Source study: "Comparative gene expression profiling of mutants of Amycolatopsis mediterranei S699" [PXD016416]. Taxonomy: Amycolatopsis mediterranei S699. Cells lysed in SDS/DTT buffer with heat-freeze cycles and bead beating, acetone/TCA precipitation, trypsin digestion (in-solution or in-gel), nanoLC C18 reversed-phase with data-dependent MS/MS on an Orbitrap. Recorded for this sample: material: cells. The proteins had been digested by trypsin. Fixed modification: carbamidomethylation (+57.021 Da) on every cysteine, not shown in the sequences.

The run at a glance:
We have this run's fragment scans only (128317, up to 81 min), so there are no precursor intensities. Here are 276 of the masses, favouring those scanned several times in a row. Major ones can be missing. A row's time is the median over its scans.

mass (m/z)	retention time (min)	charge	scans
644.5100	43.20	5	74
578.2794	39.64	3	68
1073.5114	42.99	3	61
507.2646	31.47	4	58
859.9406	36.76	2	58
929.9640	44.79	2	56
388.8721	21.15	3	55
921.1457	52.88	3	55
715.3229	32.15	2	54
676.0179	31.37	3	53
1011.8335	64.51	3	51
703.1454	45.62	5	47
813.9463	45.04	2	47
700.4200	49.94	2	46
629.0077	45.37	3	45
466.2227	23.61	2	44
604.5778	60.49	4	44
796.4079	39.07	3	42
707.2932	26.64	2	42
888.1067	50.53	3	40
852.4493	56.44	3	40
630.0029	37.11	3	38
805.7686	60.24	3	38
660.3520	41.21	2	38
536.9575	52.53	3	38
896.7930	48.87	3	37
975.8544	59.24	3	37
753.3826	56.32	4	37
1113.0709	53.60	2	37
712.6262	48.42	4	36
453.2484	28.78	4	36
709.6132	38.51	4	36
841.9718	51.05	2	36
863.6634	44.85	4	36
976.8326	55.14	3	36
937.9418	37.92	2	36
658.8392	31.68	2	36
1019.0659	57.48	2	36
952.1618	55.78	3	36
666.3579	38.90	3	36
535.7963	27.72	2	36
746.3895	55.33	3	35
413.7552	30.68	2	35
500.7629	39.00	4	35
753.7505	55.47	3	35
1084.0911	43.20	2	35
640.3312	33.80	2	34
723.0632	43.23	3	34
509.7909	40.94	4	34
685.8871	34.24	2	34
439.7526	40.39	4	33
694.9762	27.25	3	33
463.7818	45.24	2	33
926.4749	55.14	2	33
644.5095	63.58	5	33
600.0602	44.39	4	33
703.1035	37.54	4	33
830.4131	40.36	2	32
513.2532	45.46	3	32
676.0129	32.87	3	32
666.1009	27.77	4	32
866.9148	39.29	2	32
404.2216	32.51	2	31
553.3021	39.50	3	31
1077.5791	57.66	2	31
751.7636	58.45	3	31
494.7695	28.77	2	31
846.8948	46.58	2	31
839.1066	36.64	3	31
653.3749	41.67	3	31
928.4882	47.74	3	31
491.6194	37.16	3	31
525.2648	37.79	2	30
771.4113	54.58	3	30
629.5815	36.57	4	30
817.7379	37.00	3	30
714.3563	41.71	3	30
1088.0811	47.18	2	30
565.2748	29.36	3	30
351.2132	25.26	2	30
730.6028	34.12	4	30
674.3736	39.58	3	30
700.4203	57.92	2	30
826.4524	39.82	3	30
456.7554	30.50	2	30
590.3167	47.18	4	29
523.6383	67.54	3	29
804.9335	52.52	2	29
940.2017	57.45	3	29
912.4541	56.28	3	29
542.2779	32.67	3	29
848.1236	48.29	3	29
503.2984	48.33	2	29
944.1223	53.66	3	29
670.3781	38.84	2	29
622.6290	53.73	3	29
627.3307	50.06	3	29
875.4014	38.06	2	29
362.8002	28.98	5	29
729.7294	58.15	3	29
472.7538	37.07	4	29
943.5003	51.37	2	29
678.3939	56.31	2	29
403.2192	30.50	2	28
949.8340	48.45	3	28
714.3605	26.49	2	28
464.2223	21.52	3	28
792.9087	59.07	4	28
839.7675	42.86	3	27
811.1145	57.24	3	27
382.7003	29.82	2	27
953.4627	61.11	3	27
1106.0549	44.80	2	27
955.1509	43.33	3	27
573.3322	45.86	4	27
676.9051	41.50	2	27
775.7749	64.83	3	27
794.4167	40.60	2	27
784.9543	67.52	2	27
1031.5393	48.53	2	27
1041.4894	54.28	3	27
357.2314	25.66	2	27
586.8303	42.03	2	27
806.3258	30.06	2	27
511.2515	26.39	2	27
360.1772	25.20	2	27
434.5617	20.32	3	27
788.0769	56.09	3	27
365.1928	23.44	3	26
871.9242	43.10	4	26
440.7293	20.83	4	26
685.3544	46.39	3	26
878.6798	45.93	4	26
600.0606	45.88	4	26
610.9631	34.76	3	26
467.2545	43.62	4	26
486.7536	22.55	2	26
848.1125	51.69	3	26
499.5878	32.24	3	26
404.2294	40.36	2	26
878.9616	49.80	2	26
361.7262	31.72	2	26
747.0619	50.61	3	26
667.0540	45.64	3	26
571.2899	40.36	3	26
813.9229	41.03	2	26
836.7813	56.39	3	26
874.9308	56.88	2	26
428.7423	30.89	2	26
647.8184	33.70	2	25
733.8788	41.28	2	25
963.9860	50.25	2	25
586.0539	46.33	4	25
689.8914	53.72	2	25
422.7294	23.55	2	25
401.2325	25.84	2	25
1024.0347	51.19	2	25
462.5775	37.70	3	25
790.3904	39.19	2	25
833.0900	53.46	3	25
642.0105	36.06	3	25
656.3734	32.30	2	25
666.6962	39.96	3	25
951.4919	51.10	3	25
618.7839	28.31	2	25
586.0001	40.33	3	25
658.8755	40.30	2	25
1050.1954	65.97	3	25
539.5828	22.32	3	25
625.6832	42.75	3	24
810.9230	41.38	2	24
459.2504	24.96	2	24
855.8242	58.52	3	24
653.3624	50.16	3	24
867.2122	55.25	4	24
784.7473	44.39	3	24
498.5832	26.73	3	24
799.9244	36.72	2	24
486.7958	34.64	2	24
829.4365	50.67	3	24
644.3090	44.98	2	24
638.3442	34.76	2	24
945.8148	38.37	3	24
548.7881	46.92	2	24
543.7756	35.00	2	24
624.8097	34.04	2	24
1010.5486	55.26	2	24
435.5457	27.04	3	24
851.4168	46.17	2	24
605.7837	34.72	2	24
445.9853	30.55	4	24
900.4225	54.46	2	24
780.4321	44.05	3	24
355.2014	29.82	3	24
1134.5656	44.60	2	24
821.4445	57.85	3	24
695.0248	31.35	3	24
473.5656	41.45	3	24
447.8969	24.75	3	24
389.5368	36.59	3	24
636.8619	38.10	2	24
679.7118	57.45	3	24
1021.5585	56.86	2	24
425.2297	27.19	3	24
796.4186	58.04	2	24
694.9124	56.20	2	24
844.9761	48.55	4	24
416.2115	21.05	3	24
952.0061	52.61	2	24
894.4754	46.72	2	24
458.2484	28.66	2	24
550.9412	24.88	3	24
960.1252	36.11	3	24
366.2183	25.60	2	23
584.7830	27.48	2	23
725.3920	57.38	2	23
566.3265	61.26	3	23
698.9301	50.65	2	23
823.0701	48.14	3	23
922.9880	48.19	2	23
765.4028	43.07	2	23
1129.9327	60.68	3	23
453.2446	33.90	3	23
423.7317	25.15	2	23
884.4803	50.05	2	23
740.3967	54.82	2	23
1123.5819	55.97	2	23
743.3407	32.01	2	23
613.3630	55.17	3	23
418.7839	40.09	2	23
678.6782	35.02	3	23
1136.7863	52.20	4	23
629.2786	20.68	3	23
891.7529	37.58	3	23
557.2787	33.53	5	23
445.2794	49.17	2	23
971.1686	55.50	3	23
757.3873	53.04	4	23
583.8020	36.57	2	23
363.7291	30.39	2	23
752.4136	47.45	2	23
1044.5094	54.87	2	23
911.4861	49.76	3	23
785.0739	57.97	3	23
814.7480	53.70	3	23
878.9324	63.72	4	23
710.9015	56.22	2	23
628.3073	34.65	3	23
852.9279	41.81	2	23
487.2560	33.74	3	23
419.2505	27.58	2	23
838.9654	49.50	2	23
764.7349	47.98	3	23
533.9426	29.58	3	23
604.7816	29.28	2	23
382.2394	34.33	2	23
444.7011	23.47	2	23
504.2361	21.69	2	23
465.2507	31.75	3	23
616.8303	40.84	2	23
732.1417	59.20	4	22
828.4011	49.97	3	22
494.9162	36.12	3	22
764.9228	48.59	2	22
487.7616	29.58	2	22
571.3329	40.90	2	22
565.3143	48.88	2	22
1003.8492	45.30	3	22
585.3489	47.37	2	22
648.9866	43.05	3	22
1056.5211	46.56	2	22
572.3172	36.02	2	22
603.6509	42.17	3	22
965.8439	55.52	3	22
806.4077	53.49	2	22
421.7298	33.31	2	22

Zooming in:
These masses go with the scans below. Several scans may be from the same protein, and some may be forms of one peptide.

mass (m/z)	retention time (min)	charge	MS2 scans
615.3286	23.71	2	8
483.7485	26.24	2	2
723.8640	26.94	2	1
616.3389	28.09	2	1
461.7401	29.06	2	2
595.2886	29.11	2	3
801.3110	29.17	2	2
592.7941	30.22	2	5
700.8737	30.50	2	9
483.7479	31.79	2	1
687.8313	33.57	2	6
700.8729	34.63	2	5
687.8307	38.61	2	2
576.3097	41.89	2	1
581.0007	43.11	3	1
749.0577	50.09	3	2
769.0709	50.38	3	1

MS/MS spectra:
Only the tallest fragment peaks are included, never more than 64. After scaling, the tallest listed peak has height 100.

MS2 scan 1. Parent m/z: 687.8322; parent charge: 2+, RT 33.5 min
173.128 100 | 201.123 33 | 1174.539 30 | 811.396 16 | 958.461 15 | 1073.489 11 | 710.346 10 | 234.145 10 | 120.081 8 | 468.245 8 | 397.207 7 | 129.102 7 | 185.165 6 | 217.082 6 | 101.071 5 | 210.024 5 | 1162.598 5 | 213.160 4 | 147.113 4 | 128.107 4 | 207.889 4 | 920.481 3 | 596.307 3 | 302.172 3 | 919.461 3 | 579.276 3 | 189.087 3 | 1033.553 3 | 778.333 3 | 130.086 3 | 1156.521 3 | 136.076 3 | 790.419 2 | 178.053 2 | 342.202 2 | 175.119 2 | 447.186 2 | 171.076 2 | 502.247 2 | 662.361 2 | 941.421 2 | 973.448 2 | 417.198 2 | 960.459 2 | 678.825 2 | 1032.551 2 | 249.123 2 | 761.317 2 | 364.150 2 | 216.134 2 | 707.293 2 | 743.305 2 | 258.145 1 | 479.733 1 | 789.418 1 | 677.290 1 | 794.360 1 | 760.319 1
Match: TVTDFTNQAYSK (confidence 99%)
Source protein: non-specific serine/threonine protein kinase (RAM_00255, A0A9R0U4W2)
Assignments: y1 at 147.113; y2 at 234.145; y3 at 397.207; y4 at 468.245; y5 at 596.307; y6 at 710.346; y7 at 811.396; y8 at 958.461; y8++ at 479.733; y9 at 1073.489; y10 at 1174.539; b2 at 201.123; b3 at 302.172; b4 at 417.198; y1-H2O at 129.102; y1-NH3 at 130.086; y2-H2O at 216.134; y5-NH3 at 579.276; y7-NH3 at 794.360; y10-H2O at 1156.521; a2 at 173.128; precursor-H2O++ at 678.825; int(TD-CO) at 189.087; int(TD) at 217.082; int(FT) at 249.123; int(TDF) at 364.150; imm. Q at 101.071; imm. F at 120.081; imm. Y at 136.076

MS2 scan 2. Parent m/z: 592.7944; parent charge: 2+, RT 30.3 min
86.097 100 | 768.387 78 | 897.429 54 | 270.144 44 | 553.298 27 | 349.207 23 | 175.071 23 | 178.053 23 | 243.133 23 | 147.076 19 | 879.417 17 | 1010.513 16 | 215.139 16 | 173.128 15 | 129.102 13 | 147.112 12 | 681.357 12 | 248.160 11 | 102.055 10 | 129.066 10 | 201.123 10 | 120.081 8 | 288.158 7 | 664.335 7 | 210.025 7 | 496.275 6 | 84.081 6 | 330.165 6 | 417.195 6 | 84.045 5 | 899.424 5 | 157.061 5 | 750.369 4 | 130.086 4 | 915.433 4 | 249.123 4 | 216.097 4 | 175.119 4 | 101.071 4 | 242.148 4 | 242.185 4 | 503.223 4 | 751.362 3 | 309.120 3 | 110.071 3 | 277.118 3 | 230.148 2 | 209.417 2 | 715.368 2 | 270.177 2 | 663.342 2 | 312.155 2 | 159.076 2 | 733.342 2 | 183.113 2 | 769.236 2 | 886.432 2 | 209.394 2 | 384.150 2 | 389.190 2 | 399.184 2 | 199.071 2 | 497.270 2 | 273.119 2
Match: SSLESQGFTTK (confidence 99%)
Source protein: non-specific serine/threonine protein kinase (RAM_00255, A0A9R0U4W2)
Assignments: y1 at 147.112; y2 at 248.160; y3 at 349.207; y4 at 496.275; y5 at 553.298; y6 at 681.357; y7 at 768.387; y8 at 897.429; y9 at 1010.513; b2 at 175.071; b3 at 288.158; b4 at 417.195; y1-H2O at 129.102; y1-NH3 at 130.086; y2-H2O at 230.148; y6-H2O at 663.342; y6-NH3 at 664.335; y7-H2O at 750.369; y7-NH3 at 751.362; y8-H2O at 879.417; b2-H2O at 157.061; b3-H2O at 270.144; b4-H2O at 399.184; a2 at 147.076; int(SL-CO) at 173.128; int(SL-H2O) at 183.113; int(SL) at 201.123; int(LE-CO) at 215.139; int(SQ) at 216.097; int(LE) at 243.133; int(FT) at 249.123; int(SQG) at 273.119; int(SLE-H2O) at 312.155; int(SLE) at 330.165; imm. E-H2O at 84.045; imm. K-NH3 at 84.081; imm. L/I at 86.097; imm. Q at 101.071; imm. E at 102.055; imm. F at 120.081

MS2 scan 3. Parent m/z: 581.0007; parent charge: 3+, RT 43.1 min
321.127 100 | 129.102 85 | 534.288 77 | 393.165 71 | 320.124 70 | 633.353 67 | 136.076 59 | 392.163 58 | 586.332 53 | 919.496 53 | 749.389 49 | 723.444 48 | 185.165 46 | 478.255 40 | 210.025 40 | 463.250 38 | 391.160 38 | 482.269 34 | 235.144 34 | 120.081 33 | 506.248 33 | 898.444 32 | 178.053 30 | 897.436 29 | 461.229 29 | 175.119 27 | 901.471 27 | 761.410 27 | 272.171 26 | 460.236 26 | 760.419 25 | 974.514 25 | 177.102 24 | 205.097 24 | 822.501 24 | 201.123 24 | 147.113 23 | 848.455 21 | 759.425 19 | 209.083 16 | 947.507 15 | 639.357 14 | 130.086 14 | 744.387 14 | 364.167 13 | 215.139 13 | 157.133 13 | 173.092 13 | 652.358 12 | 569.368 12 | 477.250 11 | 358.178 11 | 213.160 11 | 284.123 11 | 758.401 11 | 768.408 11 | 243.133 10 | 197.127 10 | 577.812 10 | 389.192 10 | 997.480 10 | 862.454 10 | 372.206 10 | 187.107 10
Match: VIKIDPGVGTQVASTQK (confidence 99%)
Source protein: non-specific serine/threonine protein kinase (RAM_00255, A0A9R0U4W2)
Assignments: y1 at 147.113; y4 at 463.250; y5 at 534.288; y6 at 633.353; y7 at 761.410; y8 at 862.454; y9 at 919.496; b2 at 213.160; b5 at 569.368; b7 at 723.444; b8 at 822.501; y1-H2O at 129.102; y1-NH3 at 130.086; y7-NH3 at 744.387; y7-H2O++ at 372.206; y9-H2O at 901.471; y12-H2O++ at 577.812; a2 at 185.165

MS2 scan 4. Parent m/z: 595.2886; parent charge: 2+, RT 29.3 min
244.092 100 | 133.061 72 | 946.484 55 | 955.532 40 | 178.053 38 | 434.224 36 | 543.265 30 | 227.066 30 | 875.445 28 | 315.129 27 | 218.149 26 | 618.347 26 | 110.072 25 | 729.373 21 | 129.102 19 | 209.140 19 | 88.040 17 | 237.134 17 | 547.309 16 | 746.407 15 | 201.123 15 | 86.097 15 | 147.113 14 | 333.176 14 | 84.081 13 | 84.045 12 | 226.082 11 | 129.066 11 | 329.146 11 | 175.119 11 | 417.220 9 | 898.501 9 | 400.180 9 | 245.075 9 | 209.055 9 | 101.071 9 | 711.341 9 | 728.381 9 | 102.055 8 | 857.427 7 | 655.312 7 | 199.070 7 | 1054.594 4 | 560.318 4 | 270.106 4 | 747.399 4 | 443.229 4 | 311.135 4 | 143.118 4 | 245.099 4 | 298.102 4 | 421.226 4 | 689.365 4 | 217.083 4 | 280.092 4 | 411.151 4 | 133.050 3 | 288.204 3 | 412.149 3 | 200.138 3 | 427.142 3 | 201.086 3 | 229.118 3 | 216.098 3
Match: DQAEQALTDAK (confidence 99%)
Source protein: non-specific serine/threonine protein kinase (RAM_00255, A0A9R0U4W2)
Assignments: y1 at 147.113; y2 at 218.149; y3 at 333.176; y4 at 434.224; y5 at 547.309; y6 at 618.347; y7 at 746.407; y8 at 875.445; y9 at 946.484; b2 at 244.092; b3 at 315.129; y1-H2O at 129.102; y2-H2O at 200.138; y2-NH3 at 201.123; y7-NH3 at 729.373; y8-H2O at 857.427; b2-H2O at 226.082; b2-NH3 at 227.066; b3-NH3 at 298.102; b4-NH3 at 427.142; a1 at 88.040; a2 at 216.098; int(TD-H2O) at 199.070; int(AE) at 201.086; int(TD) at 217.083; int(QAE-H2O) at 311.135; int(QAE) at 329.146; int(AEQA) at 400.180; imm. E-H2O at 84.045; imm. K-NH3 at 84.081; imm. L/I at 86.097; imm. Q at 101.071; imm. E at 102.055

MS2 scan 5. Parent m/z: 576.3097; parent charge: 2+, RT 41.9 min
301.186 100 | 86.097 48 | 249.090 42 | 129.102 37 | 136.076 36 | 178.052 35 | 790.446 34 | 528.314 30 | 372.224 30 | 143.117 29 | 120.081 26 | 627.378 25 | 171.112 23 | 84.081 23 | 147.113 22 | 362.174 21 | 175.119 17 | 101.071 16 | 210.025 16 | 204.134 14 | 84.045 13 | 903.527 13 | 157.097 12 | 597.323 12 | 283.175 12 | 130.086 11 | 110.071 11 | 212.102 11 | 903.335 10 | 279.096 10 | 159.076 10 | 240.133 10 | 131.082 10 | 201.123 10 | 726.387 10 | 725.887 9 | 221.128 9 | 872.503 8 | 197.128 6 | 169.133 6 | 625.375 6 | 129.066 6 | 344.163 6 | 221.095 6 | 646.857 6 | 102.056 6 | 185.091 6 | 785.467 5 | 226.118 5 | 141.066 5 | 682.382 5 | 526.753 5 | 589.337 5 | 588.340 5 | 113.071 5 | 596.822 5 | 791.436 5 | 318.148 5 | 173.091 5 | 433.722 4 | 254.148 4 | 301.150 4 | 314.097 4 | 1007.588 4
Match: M[Oxidation]TLYVGVAPGK (confidence 99%)
Source protein: non-specific serine/threonine protein kinase (RAM_00255, A0A9R0U4W2)
Assignments: y1 at 147.113; y2 at 204.134; y3 at 301.186; y4 at 372.224; y6 at 528.314; y7 at 627.378; y8 at 790.446; y9 at 903.527; b2 at 249.090; b3 at 362.174; y1-H2O at 129.102; y1-NH3 at 130.086; y3-H2O at 283.175; b2-CH4SO at 185.091; b3-H2O at 344.163; a2 at 221.095; int(VA-CO) at 143.117; int(VG) at 157.097; int(VA) at 171.112; int(APG) at 226.118; imm. K-NH3 at 84.081; imm. L/I at 86.097; imm. Y at 136.076

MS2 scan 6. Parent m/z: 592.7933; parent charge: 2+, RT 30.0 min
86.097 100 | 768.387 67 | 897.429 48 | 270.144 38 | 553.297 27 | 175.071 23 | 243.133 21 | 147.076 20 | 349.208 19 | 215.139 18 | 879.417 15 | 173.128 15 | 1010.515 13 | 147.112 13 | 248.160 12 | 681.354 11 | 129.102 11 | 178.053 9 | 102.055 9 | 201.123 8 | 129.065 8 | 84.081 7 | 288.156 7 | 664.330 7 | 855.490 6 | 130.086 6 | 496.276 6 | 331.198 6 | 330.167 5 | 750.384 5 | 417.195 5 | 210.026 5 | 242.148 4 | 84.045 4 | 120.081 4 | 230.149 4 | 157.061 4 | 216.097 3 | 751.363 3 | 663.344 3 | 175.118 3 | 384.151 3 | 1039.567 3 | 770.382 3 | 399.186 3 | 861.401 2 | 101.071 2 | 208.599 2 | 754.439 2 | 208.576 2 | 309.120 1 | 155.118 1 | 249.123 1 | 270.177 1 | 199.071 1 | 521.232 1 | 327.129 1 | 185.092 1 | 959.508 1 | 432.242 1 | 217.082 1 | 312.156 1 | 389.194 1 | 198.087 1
Same precursor as scan 2 and at about the same time. The peaks in common include that scan's y2, y3, y4, y5, y6, y7, y8 and y9.
Match: SSLESQGFTTK (confidence 99%)
Source protein: non-specific serine/threonine protein kinase (RAM_00255, A0A9R0U4W2)
Assignments: y1 at 147.112; y2 at 248.160; y3 at 349.208; y4 at 496.276; y5 at 553.297; y6 at 681.354; y7 at 768.387; y8 at 897.429; y9 at 1010.515; b2 at 175.071; b3 at 288.156; b4 at 417.195; y1-H2O at 129.102; y1-NH3 at 130.086; y2-H2O at 230.149; y3-H2O at 331.198; y6-H2O at 663.344; y6-NH3 at 664.330; y7-H2O at 750.384; y7-NH3 at 751.363; y8-H2O at 879.417; b2-H2O at 157.061; b3-H2O at 270.144; b4-H2O at 399.186; a2 at 147.076; int(SL-CO) at 173.128; int(SQ-H2O) at 198.087; int(ES-H2O) at 199.071; int(SL) at 201.123; int(LE-CO) at 215.139; int(SQ) at 216.097; int(ES) at 217.082; int(LE) at 243.133; int(FT) at 249.123; int(SLE-H2O) at 312.156; int(SLE) at 330.167; imm. E-H2O at 84.045; imm. K-NH3 at 84.081; imm. L/I at 86.097; imm. Q at 101.071; imm. E at 102.055; imm. F at 120.081

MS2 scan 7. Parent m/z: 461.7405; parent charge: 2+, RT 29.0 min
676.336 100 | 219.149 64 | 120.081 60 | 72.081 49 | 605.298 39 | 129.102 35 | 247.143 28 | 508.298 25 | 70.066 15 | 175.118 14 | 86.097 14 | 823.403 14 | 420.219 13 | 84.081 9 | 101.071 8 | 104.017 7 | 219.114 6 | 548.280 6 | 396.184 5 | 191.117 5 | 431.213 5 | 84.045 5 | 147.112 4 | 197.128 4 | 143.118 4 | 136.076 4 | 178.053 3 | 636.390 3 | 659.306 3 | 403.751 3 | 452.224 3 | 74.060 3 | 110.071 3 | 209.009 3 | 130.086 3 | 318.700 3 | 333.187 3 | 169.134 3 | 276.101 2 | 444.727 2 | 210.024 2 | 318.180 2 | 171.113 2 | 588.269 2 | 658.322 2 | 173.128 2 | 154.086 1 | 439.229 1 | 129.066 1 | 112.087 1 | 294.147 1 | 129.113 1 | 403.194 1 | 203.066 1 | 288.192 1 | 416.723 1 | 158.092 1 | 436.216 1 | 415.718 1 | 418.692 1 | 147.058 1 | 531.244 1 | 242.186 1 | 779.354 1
Match: VFAGQSTGR (confidence 99%)
Source protein: Rossmann-fold NAD(P)(+)-binding protein (RAM_00590, A0A9R0NQ74)
Assignments: y1 at 175.118; y3 at 333.187; y4 at 420.219; y5 at 548.280; y6 at 605.298; y7 at 676.336; y8 at 823.403; b2 at 247.143; b3 at 318.180; y1-NH3 at 158.092; y4-NH3 at 403.194; y6-NH3 at 588.269; y6-H2O++ at 294.147; y7-H2O at 658.322; y7-NH3 at 659.306; a2 at 219.149; int(AG) at 129.066; int(FA-CO) at 191.117; int(FA) at 219.114; imm. V at 72.081; imm. T at 74.060; imm. Q-NH3 at 84.045; imm. Q at 101.071; imm. R-NH3 at 112.087; imm. F at 120.081; imm. R at 129.113

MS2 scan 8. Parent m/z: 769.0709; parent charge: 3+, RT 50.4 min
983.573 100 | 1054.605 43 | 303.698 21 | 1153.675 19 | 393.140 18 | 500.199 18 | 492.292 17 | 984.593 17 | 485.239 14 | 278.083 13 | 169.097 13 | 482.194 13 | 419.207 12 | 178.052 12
Match: EDPSAPSSVNPAVAPELDAVVLK (confidence 60%)
Source protein: non-specific serine/threonine protein kinase (RAM_00255, A0A9R0U4W2), if the peptide is right
Assignments: y9 at 983.573; y9++ at 492.292; y10 at 1054.605; y11 at 1153.675; b5 at 500.199; b5-H2O at 482.194; int(AP) at 169.097

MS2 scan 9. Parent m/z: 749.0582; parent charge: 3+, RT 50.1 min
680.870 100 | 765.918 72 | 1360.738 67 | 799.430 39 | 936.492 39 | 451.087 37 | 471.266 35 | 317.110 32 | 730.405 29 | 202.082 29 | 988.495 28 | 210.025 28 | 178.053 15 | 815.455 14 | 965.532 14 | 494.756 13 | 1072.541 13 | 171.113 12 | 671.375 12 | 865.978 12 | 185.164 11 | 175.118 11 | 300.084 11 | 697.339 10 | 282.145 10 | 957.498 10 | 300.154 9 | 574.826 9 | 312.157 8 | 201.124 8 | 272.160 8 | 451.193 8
Match: SNDPTTVAVPDVLHQTVPQAR (confidence 99%)
Source protein: non-specific serine/threonine protein kinase (RAM_00255, A0A9R0U4W2)
Assignments: y1 at 175.118; y4 at 471.266; y6 at 671.375; y7 at 799.430; y8 at 936.492; y10++ at 574.826; y12 at 1360.738; y12++ at 680.870; y13++ at 730.405; y14++ at 765.918; y15++ at 815.455; y16++ at 865.978; b2 at 202.082; b3 at 317.110; b3-NH3 at 300.084; int(VA) at 171.113; int(TV) at 201.124; int(TVA) at 272.160; int(PTT-H2O) at 282.145; int(PTT) at 300.154

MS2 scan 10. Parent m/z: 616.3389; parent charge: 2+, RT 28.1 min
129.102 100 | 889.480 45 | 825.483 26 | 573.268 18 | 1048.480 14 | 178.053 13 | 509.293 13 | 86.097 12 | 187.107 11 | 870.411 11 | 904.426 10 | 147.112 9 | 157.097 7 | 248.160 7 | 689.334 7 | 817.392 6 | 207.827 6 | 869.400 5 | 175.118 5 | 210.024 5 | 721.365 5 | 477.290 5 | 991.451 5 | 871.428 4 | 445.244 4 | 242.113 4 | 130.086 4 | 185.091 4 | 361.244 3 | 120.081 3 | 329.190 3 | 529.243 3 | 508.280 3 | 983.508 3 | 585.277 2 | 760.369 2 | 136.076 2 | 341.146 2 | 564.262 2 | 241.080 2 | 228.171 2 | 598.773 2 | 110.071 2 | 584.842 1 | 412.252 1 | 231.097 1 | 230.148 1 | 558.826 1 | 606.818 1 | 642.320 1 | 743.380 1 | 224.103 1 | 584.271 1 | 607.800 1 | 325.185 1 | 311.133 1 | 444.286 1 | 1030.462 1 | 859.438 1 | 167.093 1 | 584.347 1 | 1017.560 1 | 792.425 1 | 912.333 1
Match: DVKPANVM[Oxidation]ITK (confidence 99%)
Source protein: non-specific serine/threonine protein kinase (RAM_00255, A0A9R0U4W2)
Assignments: y1 at 147.112; y2 at 248.160; y3 at 361.244; y4 at 508.280; y7 at 792.425; y8 at 889.480; y8++ at 445.244; y9++ at 509.293; y10++ at 558.826; b8 at 871.428; y1-H2O at 129.102; y1-NH3 at 130.086; y2-H2O at 230.148; y8-CH4SO at 825.483; y9-CH4SO++ at 477.290; b3-H2O at 325.185; a2 at 187.107; int(PANVM[Oxidation]) at 529.243; imm. L/I at 86.097

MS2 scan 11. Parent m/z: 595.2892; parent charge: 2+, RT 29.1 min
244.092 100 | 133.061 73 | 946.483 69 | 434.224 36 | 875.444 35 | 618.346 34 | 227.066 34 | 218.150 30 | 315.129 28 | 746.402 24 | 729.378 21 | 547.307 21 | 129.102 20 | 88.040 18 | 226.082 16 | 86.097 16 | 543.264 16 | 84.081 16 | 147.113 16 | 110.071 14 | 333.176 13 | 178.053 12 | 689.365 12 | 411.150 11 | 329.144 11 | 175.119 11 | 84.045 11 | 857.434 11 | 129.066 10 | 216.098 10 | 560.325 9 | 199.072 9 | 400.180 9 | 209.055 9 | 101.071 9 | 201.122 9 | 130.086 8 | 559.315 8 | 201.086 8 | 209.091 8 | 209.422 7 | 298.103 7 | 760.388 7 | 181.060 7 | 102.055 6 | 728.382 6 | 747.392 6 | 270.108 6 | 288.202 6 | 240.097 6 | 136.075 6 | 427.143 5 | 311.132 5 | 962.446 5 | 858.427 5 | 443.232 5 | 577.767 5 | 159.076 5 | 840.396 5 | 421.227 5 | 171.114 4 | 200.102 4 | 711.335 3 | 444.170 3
The same precursor as scan 4 and at about the same time. The peaks in common include that scan's y2, y3, y4, y5, y6, y7, y8 and y9.
Match: DQAEQALTDAK (confidence 99%)
Source protein: non-specific serine/threonine protein kinase (RAM_00255, A0A9R0U4W2)
Assignments: y1 at 147.113; y2 at 218.150; y3 at 333.176; y4 at 434.224; y5 at 547.307; y6 at 618.346; y7 at 746.402; y8 at 875.444; y9 at 946.483; b2 at 244.092; b3 at 315.129; b4 at 444.170; y1-H2O at 129.102; y1-NH3 at 130.086; y2-NH3 at 201.122; y7-NH3 at 729.378; y8-H2O at 857.434; b2-H2O at 226.082; b2-NH3 at 227.066; b3-NH3 at 298.103; b4-NH3 at 427.143; a1 at 88.040; a2 at 216.098; int(QA) at 200.102; int(AE) at 201.086; int(QAE-H2O) at 311.132; int(QAE) at 329.144; int(AEQA) at 400.180; imm. E-H2O at 84.045; imm. K-NH3 at 84.081; imm. L/I at 86.097; imm. Q at 101.071; imm. E at 102.055

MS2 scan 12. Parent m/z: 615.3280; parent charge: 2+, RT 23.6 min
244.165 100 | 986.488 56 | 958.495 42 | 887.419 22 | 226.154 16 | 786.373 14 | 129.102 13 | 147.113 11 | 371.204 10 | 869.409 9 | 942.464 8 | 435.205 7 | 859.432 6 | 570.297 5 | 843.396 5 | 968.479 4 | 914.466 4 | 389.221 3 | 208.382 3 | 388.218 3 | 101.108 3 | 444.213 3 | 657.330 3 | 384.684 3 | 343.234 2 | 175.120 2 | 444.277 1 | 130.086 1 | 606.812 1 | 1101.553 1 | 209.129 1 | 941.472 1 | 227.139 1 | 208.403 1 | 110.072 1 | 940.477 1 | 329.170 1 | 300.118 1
Match: RVDQASETVPK (confidence 99%)
Source protein: non-specific serine/threonine protein kinase (RAM_00255, A0A9R0U4W2)
Assignments: y1 at 147.113; y2 at 244.165; y3 at 343.234; y4 at 444.277; b3 at 371.204; b5 at 570.297; b6 at 657.330; b6++ at 329.170; b7 at 786.373; b8 at 887.419; b8++ at 444.213; b9 at 986.488; y1-H2O at 129.102; y1-NH3 at 130.086; y2-H2O at 226.154; y2-NH3 at 227.139; b7-H2O++ at 384.684; b8-H2O at 869.409; b8-H2O++ at 435.205; b9-H2O at 968.479; a9 at 958.495; precursor-NH3++ at 606.812; imm. K at 101.108

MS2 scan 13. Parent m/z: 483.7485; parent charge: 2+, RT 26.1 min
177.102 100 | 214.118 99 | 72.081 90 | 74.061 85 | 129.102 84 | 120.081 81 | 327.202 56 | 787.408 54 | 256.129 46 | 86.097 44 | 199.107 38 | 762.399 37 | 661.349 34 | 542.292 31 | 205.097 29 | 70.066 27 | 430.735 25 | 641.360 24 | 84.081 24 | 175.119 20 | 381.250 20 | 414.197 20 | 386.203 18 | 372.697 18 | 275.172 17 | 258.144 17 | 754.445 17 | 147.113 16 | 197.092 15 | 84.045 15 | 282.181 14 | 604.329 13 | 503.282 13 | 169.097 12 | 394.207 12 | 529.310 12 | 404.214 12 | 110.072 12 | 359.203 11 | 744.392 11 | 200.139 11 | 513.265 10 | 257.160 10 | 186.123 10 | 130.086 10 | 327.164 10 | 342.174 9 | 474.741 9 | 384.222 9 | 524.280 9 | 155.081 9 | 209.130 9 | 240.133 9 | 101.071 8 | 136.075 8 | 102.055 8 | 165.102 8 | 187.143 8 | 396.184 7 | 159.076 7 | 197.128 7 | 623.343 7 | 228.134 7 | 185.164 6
Match: GFTGTVEQK (confidence 99%)
Source protein: non-specific serine/threonine protein kinase (RAM_00255, A0A9R0U4W2)
Assignments: y1 at 147.113; y2 at 275.172; y3 at 404.214; y4 at 503.282; y5 at 604.329; y6 at 661.349; y7 at 762.399; b2 at 205.097; y1-H2O at 129.102; y1-NH3 at 130.086; y2-H2O at 257.160; y2-NH3 at 258.144; y3-H2O at 386.203; y7-H2O at 744.392; y7-H2O++ at 372.697; a2 at 177.102; precursor-H2O++ at 474.741; imm. V at 72.081; imm. T at 74.061; imm. E-H2O at 84.045; imm. K-NH3 at 84.081; imm. Q at 101.071; imm. E at 102.055; imm. F at 120.081

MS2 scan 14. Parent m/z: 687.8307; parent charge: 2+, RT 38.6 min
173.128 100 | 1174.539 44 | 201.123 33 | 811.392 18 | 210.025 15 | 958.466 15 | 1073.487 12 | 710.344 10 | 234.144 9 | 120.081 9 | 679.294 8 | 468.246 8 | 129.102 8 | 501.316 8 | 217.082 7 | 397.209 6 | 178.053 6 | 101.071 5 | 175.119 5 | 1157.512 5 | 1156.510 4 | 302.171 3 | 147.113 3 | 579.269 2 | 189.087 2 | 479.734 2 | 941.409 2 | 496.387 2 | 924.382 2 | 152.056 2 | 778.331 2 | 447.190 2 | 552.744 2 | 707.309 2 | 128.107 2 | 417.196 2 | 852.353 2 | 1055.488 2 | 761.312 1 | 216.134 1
Same precursor as scan 1, but 5 min later. The peaks in common include that scan's y3, y4, y6, y7, y8, y8++, y9 and y10.
Match: TVTDFTNQAYSK (confidence 99%)
Source protein: non-specific serine/threonine protein kinase (RAM_00255, A0A9R0U4W2)
Assignments: y1 at 147.113; y2 at 234.144; y3 at 397.209; y4 at 468.246; y6 at 710.344; y7 at 811.392; y8 at 958.466; y8++ at 479.734; y9 at 1073.487; y10 at 1174.539; b2 at 201.123; b3 at 302.171; b4 at 417.196; y1-H2O at 129.102; y2-H2O at 216.134; y5-NH3 at 579.269; y9-H2O at 1055.488; y10-H2O at 1156.510; y10-NH3 at 1157.512; a2 at 173.128; int(TD-CO) at 189.087; int(TD) at 217.082; imm. Q at 101.071; imm. F at 120.081

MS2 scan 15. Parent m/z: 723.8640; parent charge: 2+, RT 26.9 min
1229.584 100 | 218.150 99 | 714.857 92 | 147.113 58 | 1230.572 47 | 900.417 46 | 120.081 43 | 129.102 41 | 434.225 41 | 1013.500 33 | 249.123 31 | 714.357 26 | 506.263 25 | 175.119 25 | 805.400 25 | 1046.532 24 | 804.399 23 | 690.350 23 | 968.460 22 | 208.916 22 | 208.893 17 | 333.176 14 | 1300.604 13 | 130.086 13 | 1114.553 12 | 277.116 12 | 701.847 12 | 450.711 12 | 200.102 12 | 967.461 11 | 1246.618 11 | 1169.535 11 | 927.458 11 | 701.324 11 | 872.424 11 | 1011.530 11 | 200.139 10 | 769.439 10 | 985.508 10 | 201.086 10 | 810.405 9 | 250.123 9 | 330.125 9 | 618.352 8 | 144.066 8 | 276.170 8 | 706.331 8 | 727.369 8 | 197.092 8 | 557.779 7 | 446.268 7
Against scan 11, the neutral mass is about 257.15 Da heavier. Recurring here: scan 11's y1, y2, y3, y4 and y6. Shifted by that mass: that scan's b4 to 701.324 (b6 here).
Match: TRDQAEQALTDAK (confidence 99%)
Source protein: non-specific serine/threonine protein kinase (RAM_00255, A0A9R0U4W2)
Assignments: y1 at 147.113; y2 at 218.150; y3 at 333.176; y4 at 434.225; y6 at 618.352; b6 at 701.324; b8 at 900.417; b8++ at 450.711; b9 at 1013.500; b10 at 1114.553; b10++ at 557.779; b11 at 1229.584; b12 at 1300.604; y1-H2O at 129.102; y1-NH3 at 130.086; y2-H2O at 200.139; a8 at 872.424; a9 at 985.508; precursor-H2O++ at 714.857; int(QA) at 200.102; int(AE) at 201.086

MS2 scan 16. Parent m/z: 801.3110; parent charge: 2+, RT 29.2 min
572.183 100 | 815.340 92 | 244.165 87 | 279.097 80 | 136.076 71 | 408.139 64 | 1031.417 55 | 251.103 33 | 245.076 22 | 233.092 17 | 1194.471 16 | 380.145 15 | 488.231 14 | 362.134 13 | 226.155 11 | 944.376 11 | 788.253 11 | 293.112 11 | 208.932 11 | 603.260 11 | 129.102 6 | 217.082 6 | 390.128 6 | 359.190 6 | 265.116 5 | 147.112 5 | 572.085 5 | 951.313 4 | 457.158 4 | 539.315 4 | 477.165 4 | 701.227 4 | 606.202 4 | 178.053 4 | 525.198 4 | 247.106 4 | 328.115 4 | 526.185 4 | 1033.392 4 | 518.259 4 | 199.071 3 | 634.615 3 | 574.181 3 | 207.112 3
Match: YDEYSEPDDEDPK (confidence 99%)
Source protein: non-specific serine/threonine protein kinase (RAM_00255, A0A9R0U4W2)
Assignments: y1 at 147.112; y2 at 244.165; y3 at 359.190; y4 at 488.231; y5 at 603.260; y7 at 815.340; y8 at 944.376; y9 at 1031.417; y10 at 1194.471; b2 at 279.097; b3 at 408.139; y1-H2O at 129.102; y2-H2O at 226.155; b3-H2O at 390.128; a2 at 251.103; a3 at 380.145; int(SE-H2O) at 199.071; int(SE) at 217.082; int(DE) at 245.076; int(EY-CO) at 265.116; int(EY) at 293.112; int(PDD) at 328.115; int(EPDD) at 457.158; int(PDDED) at 572.183; imm. Y at 136.076

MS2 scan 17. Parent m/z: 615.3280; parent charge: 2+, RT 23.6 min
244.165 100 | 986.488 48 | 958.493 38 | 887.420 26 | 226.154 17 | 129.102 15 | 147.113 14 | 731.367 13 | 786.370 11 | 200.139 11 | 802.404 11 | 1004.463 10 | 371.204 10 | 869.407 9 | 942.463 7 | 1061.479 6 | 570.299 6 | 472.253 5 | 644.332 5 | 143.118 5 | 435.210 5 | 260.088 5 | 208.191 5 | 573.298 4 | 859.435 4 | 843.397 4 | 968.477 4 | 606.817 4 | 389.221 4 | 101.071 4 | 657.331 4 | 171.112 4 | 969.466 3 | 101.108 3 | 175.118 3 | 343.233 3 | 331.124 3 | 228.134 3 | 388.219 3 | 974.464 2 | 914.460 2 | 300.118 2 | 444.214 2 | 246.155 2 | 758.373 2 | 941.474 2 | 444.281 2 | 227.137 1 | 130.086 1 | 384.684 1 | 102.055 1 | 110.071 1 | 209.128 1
Same precursor as scan 12 and at about the same time. Shared peaks include that scan's b7, b8, b8++, b9, y1, y2, y3 and y4.
Match: RVDQASETVPK (confidence 99%)
Source protein: non-specific serine/threonine protein kinase (RAM_00255, A0A9R0U4W2)
Assignments: y1 at 147.113; y2 at 244.165; y3 at 343.233; y4 at 444.281; b3 at 371.204; b5 at 570.299; b6 at 657.331; b7 at 786.370; b8 at 887.420; b8++ at 444.214; b9 at 986.488; y1-H2O at 129.102; y1-NH3 at 130.086; y2-H2O at 226.154; y2-NH3 at 227.137; b7-H2O++ at 384.684; b8-H2O at 869.407; b8-H2O++ at 435.210; b9-H2O at 968.477; b9-NH3 at 969.466; a7 at 758.373; a9 at 958.493; precursor-NH3++ at 606.817; imm. Q at 101.071; imm. K at 101.108; imm. E at 102.055

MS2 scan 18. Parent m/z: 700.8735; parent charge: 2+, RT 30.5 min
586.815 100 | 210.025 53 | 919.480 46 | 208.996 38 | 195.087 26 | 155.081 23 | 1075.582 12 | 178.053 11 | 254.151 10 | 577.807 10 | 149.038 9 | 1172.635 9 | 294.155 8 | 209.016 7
Match: IDPGVGTQVASTQK (confidence 60%)
Source protein: non-specific serine/threonine protein kinase (RAM_00255, A0A9R0U4W2), if the peptide is right
Assignments: y9 at 919.480; y11 at 1075.582; y12 at 1172.635; y12++ at 586.815; y12-H2O++ at 577.807; int(PG) at 155.081; int(PGV) at 254.151

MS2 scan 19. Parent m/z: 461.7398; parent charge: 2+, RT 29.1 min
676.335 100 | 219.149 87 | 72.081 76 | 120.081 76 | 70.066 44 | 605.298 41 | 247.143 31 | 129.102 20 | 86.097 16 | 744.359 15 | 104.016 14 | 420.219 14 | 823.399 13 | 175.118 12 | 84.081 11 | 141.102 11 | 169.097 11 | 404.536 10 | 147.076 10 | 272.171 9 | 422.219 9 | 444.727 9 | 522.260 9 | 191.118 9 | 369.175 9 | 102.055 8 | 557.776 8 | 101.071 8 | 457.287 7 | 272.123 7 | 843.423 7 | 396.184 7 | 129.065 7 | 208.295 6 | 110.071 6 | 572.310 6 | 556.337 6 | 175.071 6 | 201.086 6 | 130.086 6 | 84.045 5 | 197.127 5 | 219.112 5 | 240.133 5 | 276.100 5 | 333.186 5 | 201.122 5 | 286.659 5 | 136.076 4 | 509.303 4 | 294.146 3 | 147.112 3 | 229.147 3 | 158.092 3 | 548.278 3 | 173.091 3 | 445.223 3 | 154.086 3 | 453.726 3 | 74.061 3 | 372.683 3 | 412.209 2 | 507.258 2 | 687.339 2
The same precursor as scan 7 and at about the same time. The peaks in common include that scan's b2, y1, y3, y4, y5, y6, y7 and y8.
Match: VFAGQSTGR (confidence 99%)
Source protein: Rossmann-fold NAD(P)(+)-binding protein (RAM_00590, A0A9R0NQ74)
Assignments: y1 at 175.118; y3 at 333.186; y4 at 420.219; y5 at 548.278; y6 at 605.298; y7 at 676.335; y8 at 823.399; y8++ at 412.209; b2 at 247.143; y1-NH3 at 158.092; y6-H2O++ at 294.146; a2 at 219.149; int(AG) at 129.065; int(FA-CO) at 191.118; int(FA) at 219.112; imm. V at 72.081; imm. T at 74.061; imm. Q-NH3 at 84.045; imm. Q at 101.071; imm. F at 120.081

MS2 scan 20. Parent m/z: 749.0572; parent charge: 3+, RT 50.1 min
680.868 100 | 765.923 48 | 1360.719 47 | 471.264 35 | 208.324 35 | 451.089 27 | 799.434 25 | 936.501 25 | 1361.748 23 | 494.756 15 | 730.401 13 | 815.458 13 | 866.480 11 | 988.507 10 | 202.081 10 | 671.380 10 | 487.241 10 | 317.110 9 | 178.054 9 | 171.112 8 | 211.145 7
Same precursor as scan 9 and at about the same time. Recurring here: scan 9's y6, y7, y8, y12, y12++, y13++, y14++ and y15++.
Match: SNDPTTVAVPDVLHQTVPQAR (confidence 99%)
Source protein: non-specific serine/threonine protein kinase (RAM_00255, A0A9R0U4W2)
Assignments: y4 at 471.264; y6 at 671.380; y7 at 799.434; y8 at 936.501; y12 at 1360.719; y12++ at 680.868; y13++ at 730.401; y14++ at 765.923; y15++ at 815.458; b2 at 202.081; b3 at 317.110; int(VA) at 171.112

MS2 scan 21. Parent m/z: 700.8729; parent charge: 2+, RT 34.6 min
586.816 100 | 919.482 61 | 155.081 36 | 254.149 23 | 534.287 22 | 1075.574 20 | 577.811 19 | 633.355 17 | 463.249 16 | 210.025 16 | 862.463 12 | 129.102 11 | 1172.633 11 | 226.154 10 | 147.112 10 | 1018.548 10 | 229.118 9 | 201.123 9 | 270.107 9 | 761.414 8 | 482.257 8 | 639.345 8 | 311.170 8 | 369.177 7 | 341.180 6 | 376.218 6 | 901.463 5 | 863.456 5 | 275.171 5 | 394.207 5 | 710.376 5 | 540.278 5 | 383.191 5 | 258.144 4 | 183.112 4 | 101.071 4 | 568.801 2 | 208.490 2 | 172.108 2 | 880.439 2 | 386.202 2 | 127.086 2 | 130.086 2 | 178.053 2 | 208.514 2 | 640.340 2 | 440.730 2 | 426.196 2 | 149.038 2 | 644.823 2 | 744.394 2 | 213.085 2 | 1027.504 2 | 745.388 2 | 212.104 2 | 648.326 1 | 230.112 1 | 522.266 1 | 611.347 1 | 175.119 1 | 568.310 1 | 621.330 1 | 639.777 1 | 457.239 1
Against scan 3, this peptide measures about 340.25 Da lighter. Shared peaks include scan 3's y1, y4, y5, y6, y7, y8 and y9. Shifted by that mass: that scan's b5 to 229.118 (b2 here), b7 to 383.191 (b4 here), b8 to 482.257 (b5 here).
Match: IDPGVGTQVASTQK (confidence 99%)
Source protein: non-specific serine/threonine protein kinase (RAM_00255, A0A9R0U4W2)
Assignments: y1 at 147.112; y2 at 275.171; y3 at 376.218; y4 at 463.249; y5 at 534.287; y6 at 633.355; y7 at 761.414; y8 at 862.463; y9 at 919.482; y10 at 1018.548; y11 at 1075.574; y12 at 1172.633; y12++ at 586.816; b2 at 229.118; b4 at 383.191; b5 at 482.257; y1-H2O at 129.102; y1-NH3 at 130.086; y2-NH3 at 258.144; y7-NH3 at 744.394; y9-H2O at 901.463; y12-H2O++ at 577.811; a2 at 201.123; int(PG-CO) at 127.086; int(PG) at 155.081; int(TQ-H2O) at 212.104; int(DP) at 213.085; int(TQ) at 230.112; int(PGV) at 254.149; int(DPG) at 270.107; int(PGVG) at 311.170; int(DPGV) at 369.177; int(VGTQ) at 386.202; int(PGVGTQ) at 540.278; imm. Q at 101.071

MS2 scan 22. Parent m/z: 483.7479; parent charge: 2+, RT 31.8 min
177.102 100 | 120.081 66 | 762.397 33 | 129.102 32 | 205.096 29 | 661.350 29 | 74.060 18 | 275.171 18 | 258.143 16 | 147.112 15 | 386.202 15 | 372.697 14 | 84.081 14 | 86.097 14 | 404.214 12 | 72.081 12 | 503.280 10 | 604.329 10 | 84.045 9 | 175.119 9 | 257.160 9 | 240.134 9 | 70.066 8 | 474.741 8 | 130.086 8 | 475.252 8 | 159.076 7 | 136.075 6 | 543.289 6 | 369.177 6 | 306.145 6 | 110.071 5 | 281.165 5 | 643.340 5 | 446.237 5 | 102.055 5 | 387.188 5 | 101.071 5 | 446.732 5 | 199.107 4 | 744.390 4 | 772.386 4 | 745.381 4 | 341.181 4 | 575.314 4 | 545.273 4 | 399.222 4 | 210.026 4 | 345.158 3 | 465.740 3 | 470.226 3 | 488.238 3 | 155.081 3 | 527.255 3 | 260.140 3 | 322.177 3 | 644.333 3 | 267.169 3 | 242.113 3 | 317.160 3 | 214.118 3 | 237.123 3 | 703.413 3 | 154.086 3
The same precursor as scan 13, but 6 min later. Shared peaks include that scan's b2, y1, y2, y3, y4, y5, y6 and y7.
Match: GFTGTVEQK (confidence 99%)
Source protein: non-specific serine/threonine protein kinase (RAM_00255, A0A9R0U4W2)
Assignments: y1 at 147.112; y2 at 275.171; y3 at 404.214; y4 at 503.280; y5 at 604.329; y6 at 661.350; y7 at 762.397; b2 at 205.096; b3 at 306.145; y1-H2O at 129.102; y1-NH3 at 130.086; y2-H2O at 257.160; y2-NH3 at 258.143; y3-H2O at 386.202; y3-NH3 at 387.188; y6-H2O at 643.340; y6-H2O++ at 322.177; y7-H2O at 744.390; y7-H2O++ at 372.697; b4-H2O at 345.158; b6-H2O at 545.273; a2 at 177.102; precursor-H2O++ at 474.741; int(TG) at 159.076; imm. V at 72.081; imm. T at 74.060; imm. E-H2O at 84.045; imm. K-NH3 at 84.081; imm. Q at 101.071; imm. E at 102.055; imm. F at 120.081

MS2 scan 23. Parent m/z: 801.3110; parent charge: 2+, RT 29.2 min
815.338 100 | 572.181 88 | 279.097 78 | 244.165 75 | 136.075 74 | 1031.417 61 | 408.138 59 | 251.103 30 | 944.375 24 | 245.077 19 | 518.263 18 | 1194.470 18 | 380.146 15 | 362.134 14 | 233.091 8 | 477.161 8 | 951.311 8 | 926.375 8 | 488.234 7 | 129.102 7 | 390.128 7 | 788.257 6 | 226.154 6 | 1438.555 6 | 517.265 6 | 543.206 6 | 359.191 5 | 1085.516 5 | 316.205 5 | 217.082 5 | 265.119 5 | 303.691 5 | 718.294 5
Same precursor as scan 16 and at about the same time. The peaks in common include that scan's b3, y2, y3, y4, y7, y8, y9 and y10.
Match: YDEYSEPDDEDPK (confidence 99%)
Source protein: non-specific serine/threonine protein kinase (RAM_00255, A0A9R0U4W2)
Assignments: y2 at 244.165; y3 at 359.191; y4 at 488.234; y6 at 718.294; y7 at 815.338; y8 at 944.375; y9 at 1031.417; y10 at 1194.470; y12 at 1438.555; b2 at 279.097; b3 at 408.138; y1-H2O at 129.102; y2-H2O at 226.154; y8-H2O at 926.375; b3-H2O at 390.128; a2 at 251.103; a3 at 380.146; int(SE) at 217.082; int(DE) at 245.077; int(PDDED) at 572.181; imm. Y at 136.075

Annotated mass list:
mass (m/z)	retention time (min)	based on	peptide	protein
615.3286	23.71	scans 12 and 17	RVDQASETVPK	non-specific serine/threonine protein kinase (A0A9R0U4W2)
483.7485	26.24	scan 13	GFTGTVEQK	non-specific serine/threonine protein kinase (A0A9R0U4W2)
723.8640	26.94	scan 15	TRDQAEQALTDAK	non-specific serine/threonine protein kinase (A0A9R0U4W2)
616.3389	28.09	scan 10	DVKPANVM[Oxidation]ITK	non-specific serine/threonine protein kinase (A0A9R0U4W2)
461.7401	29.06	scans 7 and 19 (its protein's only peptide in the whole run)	VFAGQSTGR	Rossmann-fold NAD(P)(+)-binding protein (A0A9R0NQ74) (rests on one peptide)
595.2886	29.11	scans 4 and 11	DQAEQALTDAK	non-specific serine/threonine protein kinase (A0A9R0U4W2)
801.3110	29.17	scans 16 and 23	YDEYSEPDDEDPK	non-specific serine/threonine protein kinase (A0A9R0U4W2)
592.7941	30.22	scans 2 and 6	SSLESQGFTTK	non-specific serine/threonine protein kinase (A0A9R0U4W2)
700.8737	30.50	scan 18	IDPGVGTQVASTQK (uncertain)	non-specific serine/threonine protein kinase (A0A9R0U4W2), if the peptide is right
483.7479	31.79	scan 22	GFTGTVEQK	non-specific serine/threonine protein kinase (A0A9R0U4W2)
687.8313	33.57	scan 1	TVTDFTNQAYSK	non-specific serine/threonine protein kinase (A0A9R0U4W2)
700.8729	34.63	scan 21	IDPGVGTQVASTQK	non-specific serine/threonine protein kinase (A0A9R0U4W2)
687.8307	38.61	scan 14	TVTDFTNQAYSK	non-specific serine/threonine protein kinase (A0A9R0U4W2)
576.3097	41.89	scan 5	M[Oxidation]TLYVGVAPGK	non-specific serine/threonine protein kinase (A0A9R0U4W2)
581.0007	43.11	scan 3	VIKIDPGVGTQVASTQK	non-specific serine/threonine protein kinase (A0A9R0U4W2)
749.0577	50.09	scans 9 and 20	SNDPTTVAVPDVLHQTVPQAR	non-specific serine/threonine protein kinase (A0A9R0U4W2)
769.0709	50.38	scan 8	EDPSAPSSVNPAVAPELDAVVLK (uncertain)	non-specific serine/threonine protein kinase (A0A9R0U4W2), if the peptide is right

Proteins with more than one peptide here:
- Scans 1, 2, 3, 4, 5, 6, 9, 10, 11, 12, 13, 14, 15, 16, 17, 20, 21, 22 and 23: 12 peptides of non-specific serine/threonine protein kinase (RAM_00255, A0A9R0U4W2). These scans cover residues 138-148, 307-319, 352-372, 379-387, 410-437, 447-459, 509-520 and 523-544 of its 658 residues. Scans 8 and 18 may belong here too.